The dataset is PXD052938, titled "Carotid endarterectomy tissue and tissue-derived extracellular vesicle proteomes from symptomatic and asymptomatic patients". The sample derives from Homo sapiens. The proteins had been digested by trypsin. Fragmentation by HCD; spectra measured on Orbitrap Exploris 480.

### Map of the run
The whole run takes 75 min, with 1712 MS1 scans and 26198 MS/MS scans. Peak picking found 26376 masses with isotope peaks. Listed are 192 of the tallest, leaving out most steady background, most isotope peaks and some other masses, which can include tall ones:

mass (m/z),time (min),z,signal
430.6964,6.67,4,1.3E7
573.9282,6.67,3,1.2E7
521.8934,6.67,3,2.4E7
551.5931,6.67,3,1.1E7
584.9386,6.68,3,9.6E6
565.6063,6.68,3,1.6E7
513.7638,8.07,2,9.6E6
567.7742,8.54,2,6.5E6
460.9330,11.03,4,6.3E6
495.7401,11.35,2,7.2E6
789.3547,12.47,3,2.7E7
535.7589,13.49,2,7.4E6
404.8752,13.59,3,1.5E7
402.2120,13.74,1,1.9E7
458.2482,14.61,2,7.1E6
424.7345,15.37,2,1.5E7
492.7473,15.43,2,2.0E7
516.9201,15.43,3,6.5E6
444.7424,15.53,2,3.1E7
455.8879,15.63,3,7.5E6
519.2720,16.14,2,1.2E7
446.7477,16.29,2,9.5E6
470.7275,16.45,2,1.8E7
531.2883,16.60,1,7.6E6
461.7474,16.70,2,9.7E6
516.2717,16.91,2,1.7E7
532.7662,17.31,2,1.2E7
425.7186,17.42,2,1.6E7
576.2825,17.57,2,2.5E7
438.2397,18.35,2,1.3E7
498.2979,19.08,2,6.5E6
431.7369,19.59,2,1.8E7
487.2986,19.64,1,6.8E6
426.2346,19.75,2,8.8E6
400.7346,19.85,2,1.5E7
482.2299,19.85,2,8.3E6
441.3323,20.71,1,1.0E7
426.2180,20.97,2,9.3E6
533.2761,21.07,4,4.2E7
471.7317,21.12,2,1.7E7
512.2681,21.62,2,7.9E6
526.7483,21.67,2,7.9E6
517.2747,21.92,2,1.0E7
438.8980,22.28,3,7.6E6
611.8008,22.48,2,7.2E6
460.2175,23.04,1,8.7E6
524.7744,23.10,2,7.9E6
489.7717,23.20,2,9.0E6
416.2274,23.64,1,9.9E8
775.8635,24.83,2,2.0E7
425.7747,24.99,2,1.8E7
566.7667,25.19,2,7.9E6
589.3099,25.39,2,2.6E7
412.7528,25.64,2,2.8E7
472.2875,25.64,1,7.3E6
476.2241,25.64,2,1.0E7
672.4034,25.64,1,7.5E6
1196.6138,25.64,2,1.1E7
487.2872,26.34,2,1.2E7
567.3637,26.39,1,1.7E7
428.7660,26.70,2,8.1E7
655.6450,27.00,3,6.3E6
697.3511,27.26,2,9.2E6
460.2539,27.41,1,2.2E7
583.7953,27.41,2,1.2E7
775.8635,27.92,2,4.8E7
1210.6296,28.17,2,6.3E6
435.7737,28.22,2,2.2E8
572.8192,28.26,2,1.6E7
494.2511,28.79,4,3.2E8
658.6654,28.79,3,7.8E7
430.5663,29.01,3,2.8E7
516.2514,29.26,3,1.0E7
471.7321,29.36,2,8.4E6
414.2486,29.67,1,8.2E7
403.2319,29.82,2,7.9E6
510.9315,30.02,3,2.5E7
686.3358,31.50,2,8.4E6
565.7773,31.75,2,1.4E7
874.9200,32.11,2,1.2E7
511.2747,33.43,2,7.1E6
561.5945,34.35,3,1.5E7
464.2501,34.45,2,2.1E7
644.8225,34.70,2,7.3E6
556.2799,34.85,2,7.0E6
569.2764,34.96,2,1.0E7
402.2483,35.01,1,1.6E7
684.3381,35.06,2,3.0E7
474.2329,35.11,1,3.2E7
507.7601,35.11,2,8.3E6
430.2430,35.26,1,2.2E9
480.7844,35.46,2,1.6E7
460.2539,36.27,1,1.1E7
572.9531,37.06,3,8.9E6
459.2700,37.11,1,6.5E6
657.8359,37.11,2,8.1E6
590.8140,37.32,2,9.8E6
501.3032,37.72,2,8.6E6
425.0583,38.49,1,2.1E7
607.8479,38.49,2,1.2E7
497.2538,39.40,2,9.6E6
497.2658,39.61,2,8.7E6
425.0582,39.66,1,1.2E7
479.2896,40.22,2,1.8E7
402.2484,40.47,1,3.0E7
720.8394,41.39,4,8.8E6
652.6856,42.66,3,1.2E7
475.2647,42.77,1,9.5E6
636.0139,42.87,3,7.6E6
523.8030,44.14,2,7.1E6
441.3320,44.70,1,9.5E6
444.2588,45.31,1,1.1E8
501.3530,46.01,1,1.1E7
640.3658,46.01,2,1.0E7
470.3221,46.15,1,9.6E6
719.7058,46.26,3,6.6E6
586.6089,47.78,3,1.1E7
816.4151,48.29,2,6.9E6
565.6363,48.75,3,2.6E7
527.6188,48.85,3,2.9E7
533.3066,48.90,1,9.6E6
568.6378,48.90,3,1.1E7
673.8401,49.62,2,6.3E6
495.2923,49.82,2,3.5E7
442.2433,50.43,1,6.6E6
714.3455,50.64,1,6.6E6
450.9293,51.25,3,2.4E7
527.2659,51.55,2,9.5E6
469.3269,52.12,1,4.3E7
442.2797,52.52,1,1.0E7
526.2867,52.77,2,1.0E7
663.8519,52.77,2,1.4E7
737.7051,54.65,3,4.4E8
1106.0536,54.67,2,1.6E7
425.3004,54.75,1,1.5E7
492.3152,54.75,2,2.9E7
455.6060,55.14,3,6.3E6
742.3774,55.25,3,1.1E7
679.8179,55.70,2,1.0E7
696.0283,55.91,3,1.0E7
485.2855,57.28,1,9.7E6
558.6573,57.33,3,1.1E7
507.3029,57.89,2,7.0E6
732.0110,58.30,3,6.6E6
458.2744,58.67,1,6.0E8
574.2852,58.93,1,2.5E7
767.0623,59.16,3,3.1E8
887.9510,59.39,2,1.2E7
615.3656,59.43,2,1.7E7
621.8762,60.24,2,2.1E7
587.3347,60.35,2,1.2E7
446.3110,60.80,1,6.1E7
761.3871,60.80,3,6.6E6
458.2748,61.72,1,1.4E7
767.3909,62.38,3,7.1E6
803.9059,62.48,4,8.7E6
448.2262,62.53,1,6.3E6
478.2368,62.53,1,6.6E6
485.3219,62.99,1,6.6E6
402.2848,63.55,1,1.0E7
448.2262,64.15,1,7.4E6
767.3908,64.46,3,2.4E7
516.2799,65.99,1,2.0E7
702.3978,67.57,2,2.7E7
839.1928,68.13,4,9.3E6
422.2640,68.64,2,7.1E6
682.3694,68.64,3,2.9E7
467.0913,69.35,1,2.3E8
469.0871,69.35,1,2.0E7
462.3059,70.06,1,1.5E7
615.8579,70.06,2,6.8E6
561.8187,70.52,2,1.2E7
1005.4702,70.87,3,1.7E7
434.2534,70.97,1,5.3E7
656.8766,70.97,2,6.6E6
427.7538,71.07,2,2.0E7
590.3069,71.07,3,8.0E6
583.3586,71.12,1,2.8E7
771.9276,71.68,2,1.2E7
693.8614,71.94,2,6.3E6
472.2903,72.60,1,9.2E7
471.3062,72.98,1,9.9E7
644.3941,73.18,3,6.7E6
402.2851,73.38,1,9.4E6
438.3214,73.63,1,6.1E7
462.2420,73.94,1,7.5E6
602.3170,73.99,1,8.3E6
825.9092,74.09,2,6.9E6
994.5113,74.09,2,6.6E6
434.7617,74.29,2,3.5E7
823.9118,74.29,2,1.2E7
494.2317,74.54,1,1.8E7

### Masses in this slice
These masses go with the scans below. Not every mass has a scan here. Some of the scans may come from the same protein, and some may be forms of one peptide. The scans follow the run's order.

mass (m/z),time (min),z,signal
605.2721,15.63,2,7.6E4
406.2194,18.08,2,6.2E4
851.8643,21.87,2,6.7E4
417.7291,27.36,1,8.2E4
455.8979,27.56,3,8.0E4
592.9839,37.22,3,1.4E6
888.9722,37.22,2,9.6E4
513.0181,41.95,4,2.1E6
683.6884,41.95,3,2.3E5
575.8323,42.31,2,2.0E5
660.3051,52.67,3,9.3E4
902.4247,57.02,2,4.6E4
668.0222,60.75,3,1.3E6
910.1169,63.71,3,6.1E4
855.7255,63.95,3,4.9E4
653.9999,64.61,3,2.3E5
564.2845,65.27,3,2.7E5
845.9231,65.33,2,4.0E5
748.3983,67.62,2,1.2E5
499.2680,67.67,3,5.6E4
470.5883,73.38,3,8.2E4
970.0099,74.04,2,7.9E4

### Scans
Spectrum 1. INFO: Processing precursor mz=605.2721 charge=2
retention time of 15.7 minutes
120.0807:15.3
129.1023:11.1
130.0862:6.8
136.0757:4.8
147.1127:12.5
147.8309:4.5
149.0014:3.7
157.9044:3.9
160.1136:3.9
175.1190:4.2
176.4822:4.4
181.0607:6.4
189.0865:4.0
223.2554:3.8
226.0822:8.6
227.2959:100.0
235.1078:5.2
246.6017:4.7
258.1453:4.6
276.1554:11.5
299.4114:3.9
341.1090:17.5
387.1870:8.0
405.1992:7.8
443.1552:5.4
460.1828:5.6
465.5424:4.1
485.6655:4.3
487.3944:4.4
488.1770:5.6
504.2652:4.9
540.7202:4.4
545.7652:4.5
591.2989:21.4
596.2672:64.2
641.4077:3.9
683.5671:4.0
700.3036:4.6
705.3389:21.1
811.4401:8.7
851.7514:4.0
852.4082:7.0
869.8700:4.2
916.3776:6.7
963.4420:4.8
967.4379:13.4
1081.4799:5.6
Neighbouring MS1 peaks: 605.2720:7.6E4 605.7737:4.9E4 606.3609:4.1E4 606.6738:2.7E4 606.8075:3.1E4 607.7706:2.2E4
Peptide call: QNDFNSVEEK - 99%
Protein: Complement component C7 (C7, P10643)
Assignments: 120.08: immonium F; 129.10: y1-H2O; 130.09: y1-NH3; 147.11: y1; 226.08: b2-NH3; 258.15: y2-H2O; 276.16: y2; 341.11: b3-NH3; 387.19: y3-H2O; 405.20: y3; 488.18: b4-NH3; 504.27: y4; 591.30: y5; 596.27: p-H2O^2+; 705.34: y6; 852.41: y7; 916.38: b8-H2O; 967.44: y8; 1081.48: y9

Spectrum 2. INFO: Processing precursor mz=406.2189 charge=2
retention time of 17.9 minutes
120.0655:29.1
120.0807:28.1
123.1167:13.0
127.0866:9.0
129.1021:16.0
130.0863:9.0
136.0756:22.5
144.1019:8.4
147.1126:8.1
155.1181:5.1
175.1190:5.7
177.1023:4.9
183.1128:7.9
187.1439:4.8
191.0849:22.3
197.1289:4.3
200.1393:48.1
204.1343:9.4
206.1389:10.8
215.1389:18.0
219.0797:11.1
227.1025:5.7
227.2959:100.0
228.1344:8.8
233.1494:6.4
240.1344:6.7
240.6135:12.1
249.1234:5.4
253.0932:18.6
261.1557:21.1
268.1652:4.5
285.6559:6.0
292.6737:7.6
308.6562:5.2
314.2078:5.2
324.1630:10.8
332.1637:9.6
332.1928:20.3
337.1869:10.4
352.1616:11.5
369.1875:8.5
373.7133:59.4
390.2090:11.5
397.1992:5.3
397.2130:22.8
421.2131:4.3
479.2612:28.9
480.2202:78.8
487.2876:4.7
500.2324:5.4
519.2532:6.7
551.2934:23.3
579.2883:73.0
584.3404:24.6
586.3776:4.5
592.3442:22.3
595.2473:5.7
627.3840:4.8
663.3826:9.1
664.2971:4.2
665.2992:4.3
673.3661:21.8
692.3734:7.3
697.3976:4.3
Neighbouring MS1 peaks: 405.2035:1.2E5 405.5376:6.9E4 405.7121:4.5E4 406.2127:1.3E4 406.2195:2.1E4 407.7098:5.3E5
Peptide call: HDVQVLT - 90%
Protein: Chondroitin sulfate proteoglycan 4 (CSPG4, Q6UVK1)
Assignments: 120.07: y1; 215.14: y2-H2O; 233.15: y2; 240.61: b4^2+; 253.09: b2; 314.21: y3-H2O; 324.16: a3; 352.16: b3; 397.21: p-H2O^2+; 480.22: b4; 551.29: a5; 579.29: b5; 692.37: b6

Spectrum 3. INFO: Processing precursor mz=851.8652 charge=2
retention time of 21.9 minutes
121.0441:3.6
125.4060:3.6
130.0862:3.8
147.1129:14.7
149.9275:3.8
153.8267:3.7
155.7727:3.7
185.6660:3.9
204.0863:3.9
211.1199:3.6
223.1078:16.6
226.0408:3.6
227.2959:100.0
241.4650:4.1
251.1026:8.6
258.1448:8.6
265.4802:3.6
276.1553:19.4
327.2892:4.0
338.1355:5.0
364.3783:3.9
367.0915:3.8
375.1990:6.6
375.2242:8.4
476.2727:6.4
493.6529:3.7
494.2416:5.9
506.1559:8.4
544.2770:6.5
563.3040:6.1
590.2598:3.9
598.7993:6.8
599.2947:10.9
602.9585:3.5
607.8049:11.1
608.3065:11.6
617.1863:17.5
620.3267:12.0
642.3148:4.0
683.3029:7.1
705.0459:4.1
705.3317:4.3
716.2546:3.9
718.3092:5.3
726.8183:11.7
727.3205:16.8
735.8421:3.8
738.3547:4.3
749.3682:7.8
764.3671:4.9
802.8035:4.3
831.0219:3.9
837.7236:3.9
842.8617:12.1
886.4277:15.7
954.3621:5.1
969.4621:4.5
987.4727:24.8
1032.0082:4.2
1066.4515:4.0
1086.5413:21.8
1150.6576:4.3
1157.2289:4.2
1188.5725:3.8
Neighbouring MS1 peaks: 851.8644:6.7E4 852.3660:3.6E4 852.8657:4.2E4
Peptide call: SYSC[Trioxidation]QVTHEGSTVEK - 90%
Protein: Immunoglobulin lambda-1 light chain (P0DOX8) (or a close relative)
Assignments: 130.09: y1-NH3; 147.11: y1; 223.11: a2; 251.10: b2; 258.14: y2-H2O; 276.16: y2; 338.14: b3; 367.09: int(SC[Trioxidation]Q); 375.22: y3; 476.27: y4; 494.24: y9^2+; 563.30: y5; 598.80: y11-H2O^2+; 599.29: y11-NH3^2+; 607.80: y11^2+; 608.31: y11^2+ isotope; 617.19: b5; 620.33: y6; 683.30: y12^2+; 716.25: b6; 718.31: y13-NH3^2+; 726.82: y13^2+; 727.32: y13^2+ isotope; 749.37: y7; 842.86: p-H2O^2+; 886.43: y8; 954.36: b8; 969.46: y9-H2O; 987.47: y9; 1086.54: y10

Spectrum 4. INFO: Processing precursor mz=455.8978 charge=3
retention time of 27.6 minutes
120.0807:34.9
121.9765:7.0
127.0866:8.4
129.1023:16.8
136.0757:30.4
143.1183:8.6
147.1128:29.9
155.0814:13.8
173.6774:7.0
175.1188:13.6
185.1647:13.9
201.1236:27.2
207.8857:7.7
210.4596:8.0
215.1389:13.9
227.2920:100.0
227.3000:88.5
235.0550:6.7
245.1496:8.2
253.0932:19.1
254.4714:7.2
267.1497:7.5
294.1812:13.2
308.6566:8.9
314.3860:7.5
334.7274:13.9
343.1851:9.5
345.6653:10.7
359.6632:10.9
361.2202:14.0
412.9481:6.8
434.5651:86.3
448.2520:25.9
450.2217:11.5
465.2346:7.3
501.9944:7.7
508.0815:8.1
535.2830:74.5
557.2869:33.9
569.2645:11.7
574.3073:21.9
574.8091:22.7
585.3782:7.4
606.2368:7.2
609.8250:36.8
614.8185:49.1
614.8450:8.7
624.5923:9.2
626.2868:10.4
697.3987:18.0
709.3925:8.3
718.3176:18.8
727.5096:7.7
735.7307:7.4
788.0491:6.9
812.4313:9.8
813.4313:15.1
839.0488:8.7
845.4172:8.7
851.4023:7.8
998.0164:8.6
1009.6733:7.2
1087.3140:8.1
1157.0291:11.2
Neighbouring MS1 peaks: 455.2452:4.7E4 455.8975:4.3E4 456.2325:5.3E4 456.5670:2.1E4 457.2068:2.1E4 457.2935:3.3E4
Peptide call: M[Oxidation]AN[Deamidated]RDLLSSVSR - 95%
Protein: Annexin A7 (ANXA7, P20073)
Assignments: 155.08: b2-CH4SO; 175.12: y1; 359.66: b6^2+; 361.22: y3; 434.57: p-CH4SO^3+; 448.25: y4; 450.22: p-NH3^3+; 535.28: y5; 574.31: y10^2+; 574.81: y10^2+ isotope; 609.83: y11^2+; 718.32: b6

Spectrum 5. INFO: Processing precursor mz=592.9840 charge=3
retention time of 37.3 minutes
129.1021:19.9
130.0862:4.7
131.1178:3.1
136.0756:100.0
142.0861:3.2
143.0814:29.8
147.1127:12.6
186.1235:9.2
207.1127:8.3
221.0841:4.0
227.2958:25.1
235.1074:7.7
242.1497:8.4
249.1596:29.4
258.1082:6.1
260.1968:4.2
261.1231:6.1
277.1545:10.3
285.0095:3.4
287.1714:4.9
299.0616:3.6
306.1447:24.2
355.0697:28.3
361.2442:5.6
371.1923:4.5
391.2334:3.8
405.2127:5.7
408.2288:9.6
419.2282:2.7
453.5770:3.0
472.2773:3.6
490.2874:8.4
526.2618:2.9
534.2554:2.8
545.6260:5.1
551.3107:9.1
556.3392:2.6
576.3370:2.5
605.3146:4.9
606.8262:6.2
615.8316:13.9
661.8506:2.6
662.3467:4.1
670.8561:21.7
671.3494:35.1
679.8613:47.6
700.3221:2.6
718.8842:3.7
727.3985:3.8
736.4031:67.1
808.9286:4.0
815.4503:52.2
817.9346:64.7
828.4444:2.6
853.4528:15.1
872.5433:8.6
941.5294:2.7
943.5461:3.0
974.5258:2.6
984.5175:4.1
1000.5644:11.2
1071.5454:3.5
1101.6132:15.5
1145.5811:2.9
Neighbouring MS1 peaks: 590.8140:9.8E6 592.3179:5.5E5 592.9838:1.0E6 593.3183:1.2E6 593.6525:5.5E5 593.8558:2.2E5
Peptide call: AAYLQETGKPLDETLK - 99%
Protein: Annexin A1 (ANXA1, P04083)
Assignments: 129.10: y1-H2O; 130.09: y1-NH3; 136.08: immonium Y; 143.08: b2; 147.11: y1; 186.12: int(GK); 207.11: int(AY-CO); 235.11: int(AY); 242.15: int(LQ); 249.16: int(YL-CO); 258.11: int(QE); 260.20: y2; 277.15: int(YL); 287.17: int(TGK); 306.14: b3; 361.24: y3; 371.19: int(LQE); 391.23: a4; 405.21: int(YLQ); 408.23: y7^2+; 419.23: b4; 472.28: y8^2+; 490.29: y4; 534.26: int(YLQE); 545.63: y14^3+; 551.31: y10^2+; 605.31: y5; 606.83: y11-H2O^2+; 615.83: y11^2+; 670.86: y12-H2O^2+; 671.35: y12-NH3^2+; 679.86: y12^2+; 727.40: y13-H2O^2+; 736.40: y13^2+; 808.93: y14-H2O^2+; 815.45: y7; 817.93: y14^2+; 853.45: y15^2+; 943.55: y8; 1000.56: y9; 1101.61: y10

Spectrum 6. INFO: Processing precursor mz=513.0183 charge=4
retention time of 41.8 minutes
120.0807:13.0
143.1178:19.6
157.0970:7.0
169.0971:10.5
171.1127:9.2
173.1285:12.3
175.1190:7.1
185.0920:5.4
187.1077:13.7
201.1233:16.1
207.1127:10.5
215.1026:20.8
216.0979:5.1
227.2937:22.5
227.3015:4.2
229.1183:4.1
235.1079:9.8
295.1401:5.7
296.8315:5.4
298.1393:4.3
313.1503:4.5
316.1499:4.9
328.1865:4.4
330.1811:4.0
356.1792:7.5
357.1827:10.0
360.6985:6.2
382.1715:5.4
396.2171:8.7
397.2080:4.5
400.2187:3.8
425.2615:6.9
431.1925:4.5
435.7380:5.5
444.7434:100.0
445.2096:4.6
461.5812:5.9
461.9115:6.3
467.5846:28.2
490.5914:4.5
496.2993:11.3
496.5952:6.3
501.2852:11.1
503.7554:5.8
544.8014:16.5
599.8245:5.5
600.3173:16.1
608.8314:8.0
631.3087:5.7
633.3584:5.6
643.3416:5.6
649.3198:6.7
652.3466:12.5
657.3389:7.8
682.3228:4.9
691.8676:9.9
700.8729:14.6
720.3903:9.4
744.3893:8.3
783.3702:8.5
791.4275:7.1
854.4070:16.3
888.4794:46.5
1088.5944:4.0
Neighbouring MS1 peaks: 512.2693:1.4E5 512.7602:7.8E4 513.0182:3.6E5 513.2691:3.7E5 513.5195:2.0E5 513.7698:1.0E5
Peptide call: VDLSFSPSQSLPASHAHLR - 99%
Protein: Alpha-2-macroglobulin (A2M, P01023)
Assignments: 120.08: immonium F; 157.10: int(SP-CO); 169.10: int(PA); 173.13: int(LS-CO); 175.12: y1; 185.09: int(SP); 187.11: a2; 201.12: int(LS); 207.11: int(SF-CO); 215.10: b2; 216.10: int(SQ); 229.12: int(DL); 235.11: int(SF); 295.14: int(PSQ-H2O); 296.83: y8^3+; 298.14: int(DLS-H2O); 313.15: int(PSQ); 316.15: int(DLS); 328.19: b3; 360.70: y6^2+; 396.22: y7^2+; 397.21: b4-H2O; 425.26: y3; 435.74: y8-H2O^2+; 444.74: y8^2+; 467.58: y13^3+; 496.30: y4; 496.60: y14^3+; 501.29: y9^2+; 544.80: y10^2+; 599.82: y11-H2O^2+; 600.32: y11-NH3^2+; 608.83: y11^2+; 631.31: b6-H2O; 633.36: y5; 643.34: y12-H2O^2+; 649.32: b6; 652.35: y12^2+; 691.87: y13-H2O^2+; 700.87: y13^2+; 720.39: y6; 744.39: y14^2+; 791.43: y7; 888.48: y8; 1088.59: y10

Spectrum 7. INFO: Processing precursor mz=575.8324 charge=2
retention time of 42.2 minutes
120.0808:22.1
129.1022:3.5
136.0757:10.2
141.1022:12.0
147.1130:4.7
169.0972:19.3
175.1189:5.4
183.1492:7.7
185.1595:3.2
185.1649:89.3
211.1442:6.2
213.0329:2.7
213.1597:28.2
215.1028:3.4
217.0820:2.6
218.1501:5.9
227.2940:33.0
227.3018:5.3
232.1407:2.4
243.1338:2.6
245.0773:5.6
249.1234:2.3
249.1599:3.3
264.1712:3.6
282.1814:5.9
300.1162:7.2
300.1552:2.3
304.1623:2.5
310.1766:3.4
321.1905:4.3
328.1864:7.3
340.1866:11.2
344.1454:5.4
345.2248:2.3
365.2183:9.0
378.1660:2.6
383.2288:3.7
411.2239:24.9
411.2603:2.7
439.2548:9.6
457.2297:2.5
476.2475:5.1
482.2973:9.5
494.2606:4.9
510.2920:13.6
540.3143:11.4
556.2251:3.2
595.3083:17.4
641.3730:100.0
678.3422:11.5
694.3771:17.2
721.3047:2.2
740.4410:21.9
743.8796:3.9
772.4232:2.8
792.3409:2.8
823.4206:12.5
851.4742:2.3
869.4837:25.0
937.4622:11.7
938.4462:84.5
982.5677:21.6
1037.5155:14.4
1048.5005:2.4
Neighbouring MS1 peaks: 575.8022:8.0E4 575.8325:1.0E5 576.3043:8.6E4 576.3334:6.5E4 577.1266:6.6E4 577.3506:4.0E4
Peptide call: APLEVPQALGR - 99%
Protein: Chondroitin sulfate proteoglycan 4 (CSPG4, Q6UVK1)
Assignments: 141.10: a2; 169.10: b2; 175.12: y1; 232.14: y2; 264.17: b3-H2O; 282.18: b3; 321.19: y6^2+; 340.19: int(PLE); 345.22: y3; 383.23: a4; 411.22: b4; 439.25: int(PLEV); 482.30: a5; 510.29: b5; 540.31: y10^2+; 641.37: y6; 740.44: y7; 851.47: y8-H2O; 869.48: y8; 982.57: y9

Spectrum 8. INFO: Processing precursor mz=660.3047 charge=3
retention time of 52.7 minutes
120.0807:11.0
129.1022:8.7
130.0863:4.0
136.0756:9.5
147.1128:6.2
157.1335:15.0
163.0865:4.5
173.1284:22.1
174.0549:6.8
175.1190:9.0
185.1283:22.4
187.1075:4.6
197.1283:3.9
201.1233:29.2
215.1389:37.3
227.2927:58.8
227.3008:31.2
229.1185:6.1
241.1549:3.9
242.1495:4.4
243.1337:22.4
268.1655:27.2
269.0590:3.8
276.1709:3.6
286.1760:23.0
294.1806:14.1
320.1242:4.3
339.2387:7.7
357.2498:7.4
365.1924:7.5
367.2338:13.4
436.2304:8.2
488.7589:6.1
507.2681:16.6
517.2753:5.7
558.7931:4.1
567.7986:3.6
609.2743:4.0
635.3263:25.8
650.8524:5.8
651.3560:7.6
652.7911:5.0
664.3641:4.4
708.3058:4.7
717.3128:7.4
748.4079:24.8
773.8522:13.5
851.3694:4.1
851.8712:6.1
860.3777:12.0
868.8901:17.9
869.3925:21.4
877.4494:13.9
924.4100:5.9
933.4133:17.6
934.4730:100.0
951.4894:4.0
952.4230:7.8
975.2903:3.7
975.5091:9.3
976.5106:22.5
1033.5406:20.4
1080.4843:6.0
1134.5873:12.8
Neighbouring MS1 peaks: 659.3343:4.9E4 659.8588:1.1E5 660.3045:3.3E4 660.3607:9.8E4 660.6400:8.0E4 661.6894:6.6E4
Peptide call: IEW[Trp->Kynurenin]LESHQDADIEDFK - 90%
Protein: Endoplasmic reticulum chaperone BiP (HSPA5, P11021)
Assignments: 120.08: immonium F; 129.10: y1-H2O; 130.09: y1-NH3; 147.11: y1; 215.14: a2; 243.13: b2; 276.17: y2-H2O; 294.18: y2; 609.27: y10^2+; 652.79: y11^2+; 708.31: y12-H2O^2+; 717.31: y12^2+; 773.85: y13^2+; 860.38: y14-NH3^2+; 868.89: y14^2+; 869.39: y14^2+ isotope; 924.41: y15-H2O^2+; 933.41: y15^2+; 952.42: y8; 1080.48: y9

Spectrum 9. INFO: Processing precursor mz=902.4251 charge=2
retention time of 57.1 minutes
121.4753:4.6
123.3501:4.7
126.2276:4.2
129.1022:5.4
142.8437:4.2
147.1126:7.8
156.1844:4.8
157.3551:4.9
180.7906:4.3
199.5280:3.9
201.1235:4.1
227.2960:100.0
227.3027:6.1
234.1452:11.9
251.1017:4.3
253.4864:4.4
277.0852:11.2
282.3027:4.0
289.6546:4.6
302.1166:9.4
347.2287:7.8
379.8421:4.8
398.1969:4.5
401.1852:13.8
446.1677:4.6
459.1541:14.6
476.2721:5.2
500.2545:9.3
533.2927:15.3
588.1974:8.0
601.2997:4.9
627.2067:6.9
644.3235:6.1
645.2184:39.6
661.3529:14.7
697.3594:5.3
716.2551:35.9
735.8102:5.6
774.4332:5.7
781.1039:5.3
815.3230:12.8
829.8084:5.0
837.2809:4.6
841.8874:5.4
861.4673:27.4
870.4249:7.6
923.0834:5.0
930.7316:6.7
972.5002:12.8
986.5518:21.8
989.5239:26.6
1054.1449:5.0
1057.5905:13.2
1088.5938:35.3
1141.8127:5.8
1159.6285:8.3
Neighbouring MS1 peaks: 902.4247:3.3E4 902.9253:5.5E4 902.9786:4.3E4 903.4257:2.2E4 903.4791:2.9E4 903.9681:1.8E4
Peptide call: [Gln->pyro-Glu]-QAEM[Oxidation]EGAVQSIQGELSK - 99%
Protein: Caveolae-associated protein 1 (CAVIN1, Q6NZI2)
Assignments: 129.10: y1-H2O; 147.11: y1; 201.12: int(SI); 234.15: y2; 277.09: int(EM[Oxidation]); 347.23: y3; 459.15: b4; 476.27: y4; 533.29: y5; 588.20: b5; 627.21: b6-H2O; 644.32: y6-NH3; 645.22: b6; 661.35: y6; 716.26: b7; 774.43: y7; 815.32: b8; 861.47: y8; 870.42: p-CH4SO^2+; 972.50: y9-NH3; 989.52: y9; 1088.59: y10; 1159.63: y11

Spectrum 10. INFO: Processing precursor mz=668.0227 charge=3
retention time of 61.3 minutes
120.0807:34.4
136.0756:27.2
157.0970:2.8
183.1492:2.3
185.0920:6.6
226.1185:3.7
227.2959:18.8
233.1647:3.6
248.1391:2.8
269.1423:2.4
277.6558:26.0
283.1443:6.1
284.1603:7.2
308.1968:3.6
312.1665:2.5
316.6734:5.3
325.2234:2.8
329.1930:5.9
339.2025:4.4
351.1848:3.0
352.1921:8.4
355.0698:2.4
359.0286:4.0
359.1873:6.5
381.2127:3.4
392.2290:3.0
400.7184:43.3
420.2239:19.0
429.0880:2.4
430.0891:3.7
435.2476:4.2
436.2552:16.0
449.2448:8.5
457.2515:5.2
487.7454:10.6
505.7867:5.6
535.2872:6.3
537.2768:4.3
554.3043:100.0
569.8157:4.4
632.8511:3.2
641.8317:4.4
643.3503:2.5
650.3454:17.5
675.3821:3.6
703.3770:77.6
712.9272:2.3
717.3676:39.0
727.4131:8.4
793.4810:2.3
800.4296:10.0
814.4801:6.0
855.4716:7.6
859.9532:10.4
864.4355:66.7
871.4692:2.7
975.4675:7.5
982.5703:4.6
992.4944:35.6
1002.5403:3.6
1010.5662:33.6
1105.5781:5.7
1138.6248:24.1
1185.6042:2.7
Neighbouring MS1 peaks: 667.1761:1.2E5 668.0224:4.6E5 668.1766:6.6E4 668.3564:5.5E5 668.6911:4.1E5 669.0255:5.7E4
Peptide call: SPVPPGPAPPLQFYPQGPR - 95%; alternatively PSVPPGPAPPLQFYPQGPR - 5%
The order of two neighbouring residues is in doubt.
Protein: Amine oxidase [copper-containing] 3 (AOC3, Q16853)
Assignments (first sequence): 120.08: immonium F; 136.08: immonium Y; 157.10: a2; 185.09: b2; 226.12: int(PQ); 269.14: y5-NH3^2+; 277.66: y5^2+; 284.16: b3; 308.20: int(PPL); 312.17: y3-NH3; 329.19: y3; 339.20: int(PLQ); 359.19: y6^2+; 381.21: b4; 420.22: int(PPGPA); 436.26: int(PPLQ); 457.25: y4; 535.29: b6; 537.28: y5-NH3; 554.30: y5; 641.83: y11-NH3^2+; 650.35: y11^2+; 675.38: a8; 703.38: b8; 717.37: y6; 800.43: b9; 859.95: y16^2+; 864.44: y7; 975.47: y8-NH3; 982.57: a11; 992.49: y8; 1010.57: b11; 1105.58: y9; 1138.62: b12; 1185.60: y10-NH3

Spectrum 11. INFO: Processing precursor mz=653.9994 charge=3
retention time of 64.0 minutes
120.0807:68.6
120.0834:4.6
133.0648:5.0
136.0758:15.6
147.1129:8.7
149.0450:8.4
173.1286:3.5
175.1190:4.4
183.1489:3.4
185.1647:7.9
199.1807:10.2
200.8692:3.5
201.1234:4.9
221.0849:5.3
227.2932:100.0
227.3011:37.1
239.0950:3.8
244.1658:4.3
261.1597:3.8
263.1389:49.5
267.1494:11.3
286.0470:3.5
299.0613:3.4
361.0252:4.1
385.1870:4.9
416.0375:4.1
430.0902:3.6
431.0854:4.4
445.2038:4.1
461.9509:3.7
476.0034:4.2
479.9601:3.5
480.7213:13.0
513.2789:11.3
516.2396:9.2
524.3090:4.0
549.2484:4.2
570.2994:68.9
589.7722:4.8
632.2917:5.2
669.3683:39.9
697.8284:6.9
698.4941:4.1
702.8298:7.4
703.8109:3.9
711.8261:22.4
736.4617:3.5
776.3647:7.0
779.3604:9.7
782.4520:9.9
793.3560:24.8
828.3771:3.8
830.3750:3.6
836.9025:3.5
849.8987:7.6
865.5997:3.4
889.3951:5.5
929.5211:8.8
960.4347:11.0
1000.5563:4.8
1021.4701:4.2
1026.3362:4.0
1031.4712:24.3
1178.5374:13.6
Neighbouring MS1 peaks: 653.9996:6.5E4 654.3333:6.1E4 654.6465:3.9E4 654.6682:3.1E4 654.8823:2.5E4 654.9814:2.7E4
Peptide call: LLEM[Oxidation]EEQAAFLVGS[Dehydrated]ATPR - 45%; alternatively LLEM[Oxidation]EEQAAFLVGSAT[Dehydrated]PR - 40%
Localization is not certain.
Protein: Amine oxidase [copper-containing] 3 (AOC3, Q16853)
Assignments (first sequence): 120.08: immonium F; 175.12: y1; 199.18: a2; 513.28: y5; 570.30: y6; 632.29: b5; 669.37: y7; 782.45: y8; 889.40: b7; 929.52: y9; 960.43: b8; 1000.56: y10; 1031.47: b9; 1178.54: b10

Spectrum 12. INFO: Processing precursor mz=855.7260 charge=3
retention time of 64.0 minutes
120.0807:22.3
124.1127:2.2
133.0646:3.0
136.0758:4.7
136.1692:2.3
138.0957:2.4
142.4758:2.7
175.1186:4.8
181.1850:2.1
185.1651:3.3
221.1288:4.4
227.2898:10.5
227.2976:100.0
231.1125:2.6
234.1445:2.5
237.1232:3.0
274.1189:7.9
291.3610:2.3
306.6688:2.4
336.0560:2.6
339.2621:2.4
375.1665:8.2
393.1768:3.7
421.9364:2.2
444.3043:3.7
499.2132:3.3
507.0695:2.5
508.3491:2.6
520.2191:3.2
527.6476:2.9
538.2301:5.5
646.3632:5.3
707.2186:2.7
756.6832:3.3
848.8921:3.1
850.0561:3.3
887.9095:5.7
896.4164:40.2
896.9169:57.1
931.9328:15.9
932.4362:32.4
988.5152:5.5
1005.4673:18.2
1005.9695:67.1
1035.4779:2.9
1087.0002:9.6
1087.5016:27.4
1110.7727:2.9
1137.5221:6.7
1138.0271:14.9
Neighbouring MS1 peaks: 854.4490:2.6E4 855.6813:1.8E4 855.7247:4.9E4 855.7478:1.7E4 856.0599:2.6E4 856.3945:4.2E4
Peptide call: GSFTYFAPSNEAW[Trp->Kynurenin]DNLDSDIRR - 35%
Protein: Periostin (POSTN, Q15063), if the peptide is right
Assignments: 120.08: immonium F; 136.08: immonium Y; 175.12: y1; 274.12: b3-H2O; 375.17: b4-H2O; 393.18: b4; 444.30: y3; 499.21: int(PSNEA); 538.23: b5-H2O; 646.36: y5; 850.06: p-NH3^3+; 887.91: y15-NH3^2+; 896.42: y15^2+; 896.92: y15^2+ isotope; 931.93: y16^2+; 932.44: y16^2+ isotope; 988.52: y8; 1005.47: y17^2+; 1087.00: y18^2+; 1137.52: y19^2+; 1138.03: y19^2+ isotope

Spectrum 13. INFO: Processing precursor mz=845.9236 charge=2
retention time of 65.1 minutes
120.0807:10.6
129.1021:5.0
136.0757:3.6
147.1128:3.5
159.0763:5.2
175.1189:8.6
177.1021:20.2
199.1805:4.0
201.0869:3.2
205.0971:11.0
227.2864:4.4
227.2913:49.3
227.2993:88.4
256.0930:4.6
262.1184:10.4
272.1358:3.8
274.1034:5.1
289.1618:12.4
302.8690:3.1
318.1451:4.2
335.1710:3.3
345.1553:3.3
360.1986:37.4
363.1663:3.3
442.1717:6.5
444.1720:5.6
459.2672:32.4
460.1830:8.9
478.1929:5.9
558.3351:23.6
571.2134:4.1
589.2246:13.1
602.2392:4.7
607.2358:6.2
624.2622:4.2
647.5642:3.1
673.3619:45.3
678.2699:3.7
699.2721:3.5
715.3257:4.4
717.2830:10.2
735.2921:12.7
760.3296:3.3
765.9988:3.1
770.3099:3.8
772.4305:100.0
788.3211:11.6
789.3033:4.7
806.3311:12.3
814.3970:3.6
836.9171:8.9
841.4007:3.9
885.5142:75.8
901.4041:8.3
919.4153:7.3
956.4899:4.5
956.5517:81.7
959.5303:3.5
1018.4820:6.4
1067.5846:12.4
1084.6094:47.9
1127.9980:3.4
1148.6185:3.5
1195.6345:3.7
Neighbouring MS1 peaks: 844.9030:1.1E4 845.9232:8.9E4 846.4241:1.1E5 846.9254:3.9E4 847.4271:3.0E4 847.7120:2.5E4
Peptide call: GFGTDEQAIVDVVANR - 99%
Protein: Annexin A7 (ANXA7, P20073)
Assignments: 120.08: immonium F; 159.08: int(GT); 175.12: y1; 177.10: a2; 205.10: b2; 256.09: int(GTD-H2O); 262.12: b3; 272.14: y2-NH3; 274.10: int(GTD); 289.16: y2; 335.17: a4; 345.16: b4-H2O; 360.20: y3; 363.17: b4; 444.17: int(DEQA); 459.27: y4; 460.18: b5-H2O; 478.19: b5; 558.34: y5; 589.22: b6-H2O; 607.24: b6; 673.36: y6; 717.28: b7-H2O; 735.29: b7; 772.43: y7; 788.32: b8-H2O; 789.30: b8-NH3; 806.33: b8; 836.92: p-H2O^2+; 885.51: y8; 901.40: b9-H2O; 919.42: b9; 956.55: y9; 1018.48: b10; 1067.58: y10-NH3; 1084.61: y10; 1195.63: y11-H2O

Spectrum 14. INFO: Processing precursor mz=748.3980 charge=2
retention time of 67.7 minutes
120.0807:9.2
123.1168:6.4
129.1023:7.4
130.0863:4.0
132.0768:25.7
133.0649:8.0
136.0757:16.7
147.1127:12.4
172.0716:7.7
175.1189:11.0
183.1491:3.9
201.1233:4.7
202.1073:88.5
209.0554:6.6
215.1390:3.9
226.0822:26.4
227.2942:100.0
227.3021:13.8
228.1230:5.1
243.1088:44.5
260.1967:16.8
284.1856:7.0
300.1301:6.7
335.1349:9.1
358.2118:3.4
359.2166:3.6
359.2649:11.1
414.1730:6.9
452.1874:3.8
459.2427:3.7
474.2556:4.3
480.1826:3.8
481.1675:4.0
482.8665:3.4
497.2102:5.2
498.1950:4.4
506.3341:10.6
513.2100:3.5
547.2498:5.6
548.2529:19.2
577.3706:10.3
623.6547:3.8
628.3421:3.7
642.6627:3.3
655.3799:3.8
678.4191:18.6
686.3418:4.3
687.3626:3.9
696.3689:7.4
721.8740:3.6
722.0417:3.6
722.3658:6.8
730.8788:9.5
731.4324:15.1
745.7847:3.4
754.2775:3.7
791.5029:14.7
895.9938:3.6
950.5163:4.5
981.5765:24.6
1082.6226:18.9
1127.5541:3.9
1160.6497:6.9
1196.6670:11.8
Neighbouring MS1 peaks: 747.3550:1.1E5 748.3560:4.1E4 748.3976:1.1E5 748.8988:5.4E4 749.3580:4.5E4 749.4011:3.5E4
Peptide call: NQGNTW[Trp->Kynurenin]LTAFVLK - 90%
Protein: Alpha-2-macroglobulin (A2M, P01023) (or a close relative)
Assignments: 120.08: immonium F; 129.10: y1-H2O; 130.09: y1-NH3; 147.11: y1; 226.08: b2-NH3; 243.11: b2; 260.20: y2; 300.13: b3; 359.26: y3; 414.17: b4; 497.21: b5-H2O; 498.20: b5-NH3; 506.33: y4; 577.37: y5; 678.42: y6; 791.50: y7; 981.58: y8; 1082.62: y9; 1196.67: y10

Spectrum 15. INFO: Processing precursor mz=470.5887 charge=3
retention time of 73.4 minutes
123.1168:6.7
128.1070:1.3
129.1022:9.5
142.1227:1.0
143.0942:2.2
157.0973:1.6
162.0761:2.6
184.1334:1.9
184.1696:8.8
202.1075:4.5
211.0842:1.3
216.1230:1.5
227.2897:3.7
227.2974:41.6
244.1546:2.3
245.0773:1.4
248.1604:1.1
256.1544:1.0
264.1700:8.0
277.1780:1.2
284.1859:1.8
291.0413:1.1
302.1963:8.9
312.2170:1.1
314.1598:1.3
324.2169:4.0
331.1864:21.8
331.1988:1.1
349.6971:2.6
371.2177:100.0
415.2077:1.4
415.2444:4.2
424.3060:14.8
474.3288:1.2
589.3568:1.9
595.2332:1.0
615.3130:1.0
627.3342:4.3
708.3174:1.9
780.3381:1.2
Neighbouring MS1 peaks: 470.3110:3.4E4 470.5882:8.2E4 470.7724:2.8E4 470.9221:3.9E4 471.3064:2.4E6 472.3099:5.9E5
Peptide call: GVDEATIIDILTK with a sodium ion in place of a proton (+21.982 Da); the site is not settled - 40%
Protein: Annexin A1 (ANXA1, P04083), if the peptide is right
Assignments: 129.10: a2; 157.10: b2; 248.16: y2; 474.33: y4; 589.36: y5; 595.23: b6; 627.33: y11^2+; 708.32: b7

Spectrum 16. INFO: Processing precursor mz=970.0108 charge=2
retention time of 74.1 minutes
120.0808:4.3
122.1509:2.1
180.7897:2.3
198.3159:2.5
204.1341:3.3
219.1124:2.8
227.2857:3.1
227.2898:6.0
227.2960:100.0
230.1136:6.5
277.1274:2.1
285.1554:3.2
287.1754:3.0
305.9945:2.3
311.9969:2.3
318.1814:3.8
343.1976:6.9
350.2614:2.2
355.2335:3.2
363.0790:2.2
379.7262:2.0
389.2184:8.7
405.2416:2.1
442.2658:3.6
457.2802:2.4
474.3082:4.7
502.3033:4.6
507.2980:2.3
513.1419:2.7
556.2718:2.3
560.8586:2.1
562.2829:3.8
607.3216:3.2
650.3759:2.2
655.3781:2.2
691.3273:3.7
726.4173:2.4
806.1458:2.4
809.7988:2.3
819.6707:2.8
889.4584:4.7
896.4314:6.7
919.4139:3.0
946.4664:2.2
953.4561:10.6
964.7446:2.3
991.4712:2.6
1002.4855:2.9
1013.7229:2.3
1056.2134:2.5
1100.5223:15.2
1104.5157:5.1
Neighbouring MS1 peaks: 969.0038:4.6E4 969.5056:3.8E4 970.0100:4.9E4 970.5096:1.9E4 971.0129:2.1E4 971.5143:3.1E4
Peptide call: unassigned

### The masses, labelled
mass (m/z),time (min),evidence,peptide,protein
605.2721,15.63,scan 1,QNDFNSVEEK,C7
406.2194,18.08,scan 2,HDVQVLT,CSPG4
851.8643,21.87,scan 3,SYSC[Trioxidation]QVTHEGSTVEK,Immunoglobulin lambda-1 light chain (P0DOX8) (or a close relative)
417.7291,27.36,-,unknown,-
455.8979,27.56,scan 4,M[Oxidation]AN[Deamidated]RDLLSSVSR,ANXA7
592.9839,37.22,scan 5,AAYLQETGKPLDETLK,ANXA1
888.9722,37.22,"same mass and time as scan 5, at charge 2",AAYLQETGKPLDETLK,ANXA1
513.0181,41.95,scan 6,VDLSFSPSQSLPASHAHLR,A2M
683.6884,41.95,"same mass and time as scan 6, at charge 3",VDLSFSPSQSLPASHAHLR,A2M
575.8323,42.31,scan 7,APLEVPQALGR,CSPG4
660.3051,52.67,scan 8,IEW[Trp->Kynurenin]LESHQDADIEDFK,HSPA5
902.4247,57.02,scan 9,[Gln->pyro-Glu]-QAEM[Oxidation]EGAVQSIQGELSK,CAVIN1
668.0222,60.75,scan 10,SPVPPGPAPPLQFYPQGPR,AOC3
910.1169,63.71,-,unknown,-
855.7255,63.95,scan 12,GSFTYFAPSNEAW[Trp->Kynurenin]DNLDSDIRR (only a guess),"POSTN, if the peptide is right"
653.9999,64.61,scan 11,LLEM[Oxidation]EEQAAFLVGS[Dehydrated]ATPR (site uncertain),AOC3
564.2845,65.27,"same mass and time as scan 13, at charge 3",GFGTDEQAIVDVVANR,ANXA7
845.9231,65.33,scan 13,GFGTDEQAIVDVVANR,ANXA7
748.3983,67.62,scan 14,NQGNTW[Trp->Kynurenin]LTAFVLK,A2M (or a close relative)
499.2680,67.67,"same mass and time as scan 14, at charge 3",NQGNTW[Trp->Kynurenin]LTAFVLK,A2M (or a close relative)
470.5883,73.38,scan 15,"GVDEATIIDILTK and a sodium ion in place of a proton (+21.982 Da), position not fixed by the fragments (only a guess)","ANXA1, if the peptide is right"
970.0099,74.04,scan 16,unknown,-

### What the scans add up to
- Scans 2 and 7: 2 peptides of Chondroitin sulfate proteoglycan 4 (CSPG4, Q6UVK1). These scans cover residues 1948-1958 and 2255-2261 of its 2322 residues.
- Scans 4 and 13: 2 peptides of Annexin A7 (ANXA7, P20073). These scans cover residues 200-215 and 386-397 of its 488 residues.
- Scans 6 and 14: 2 peptides of Alpha-2-macroglobulin (A2M, P01023). These scans cover residues 568-586 and 1035-1047 of its 1474 residues. 1 of the peptides could also come from a close relative.
- Scans 10 and 11: 2 peptides of Amine oxidase [copper-containing] 3 (AOC3, Q16853). These scans cover residues 304-322 and 568-585 of its 763 residues.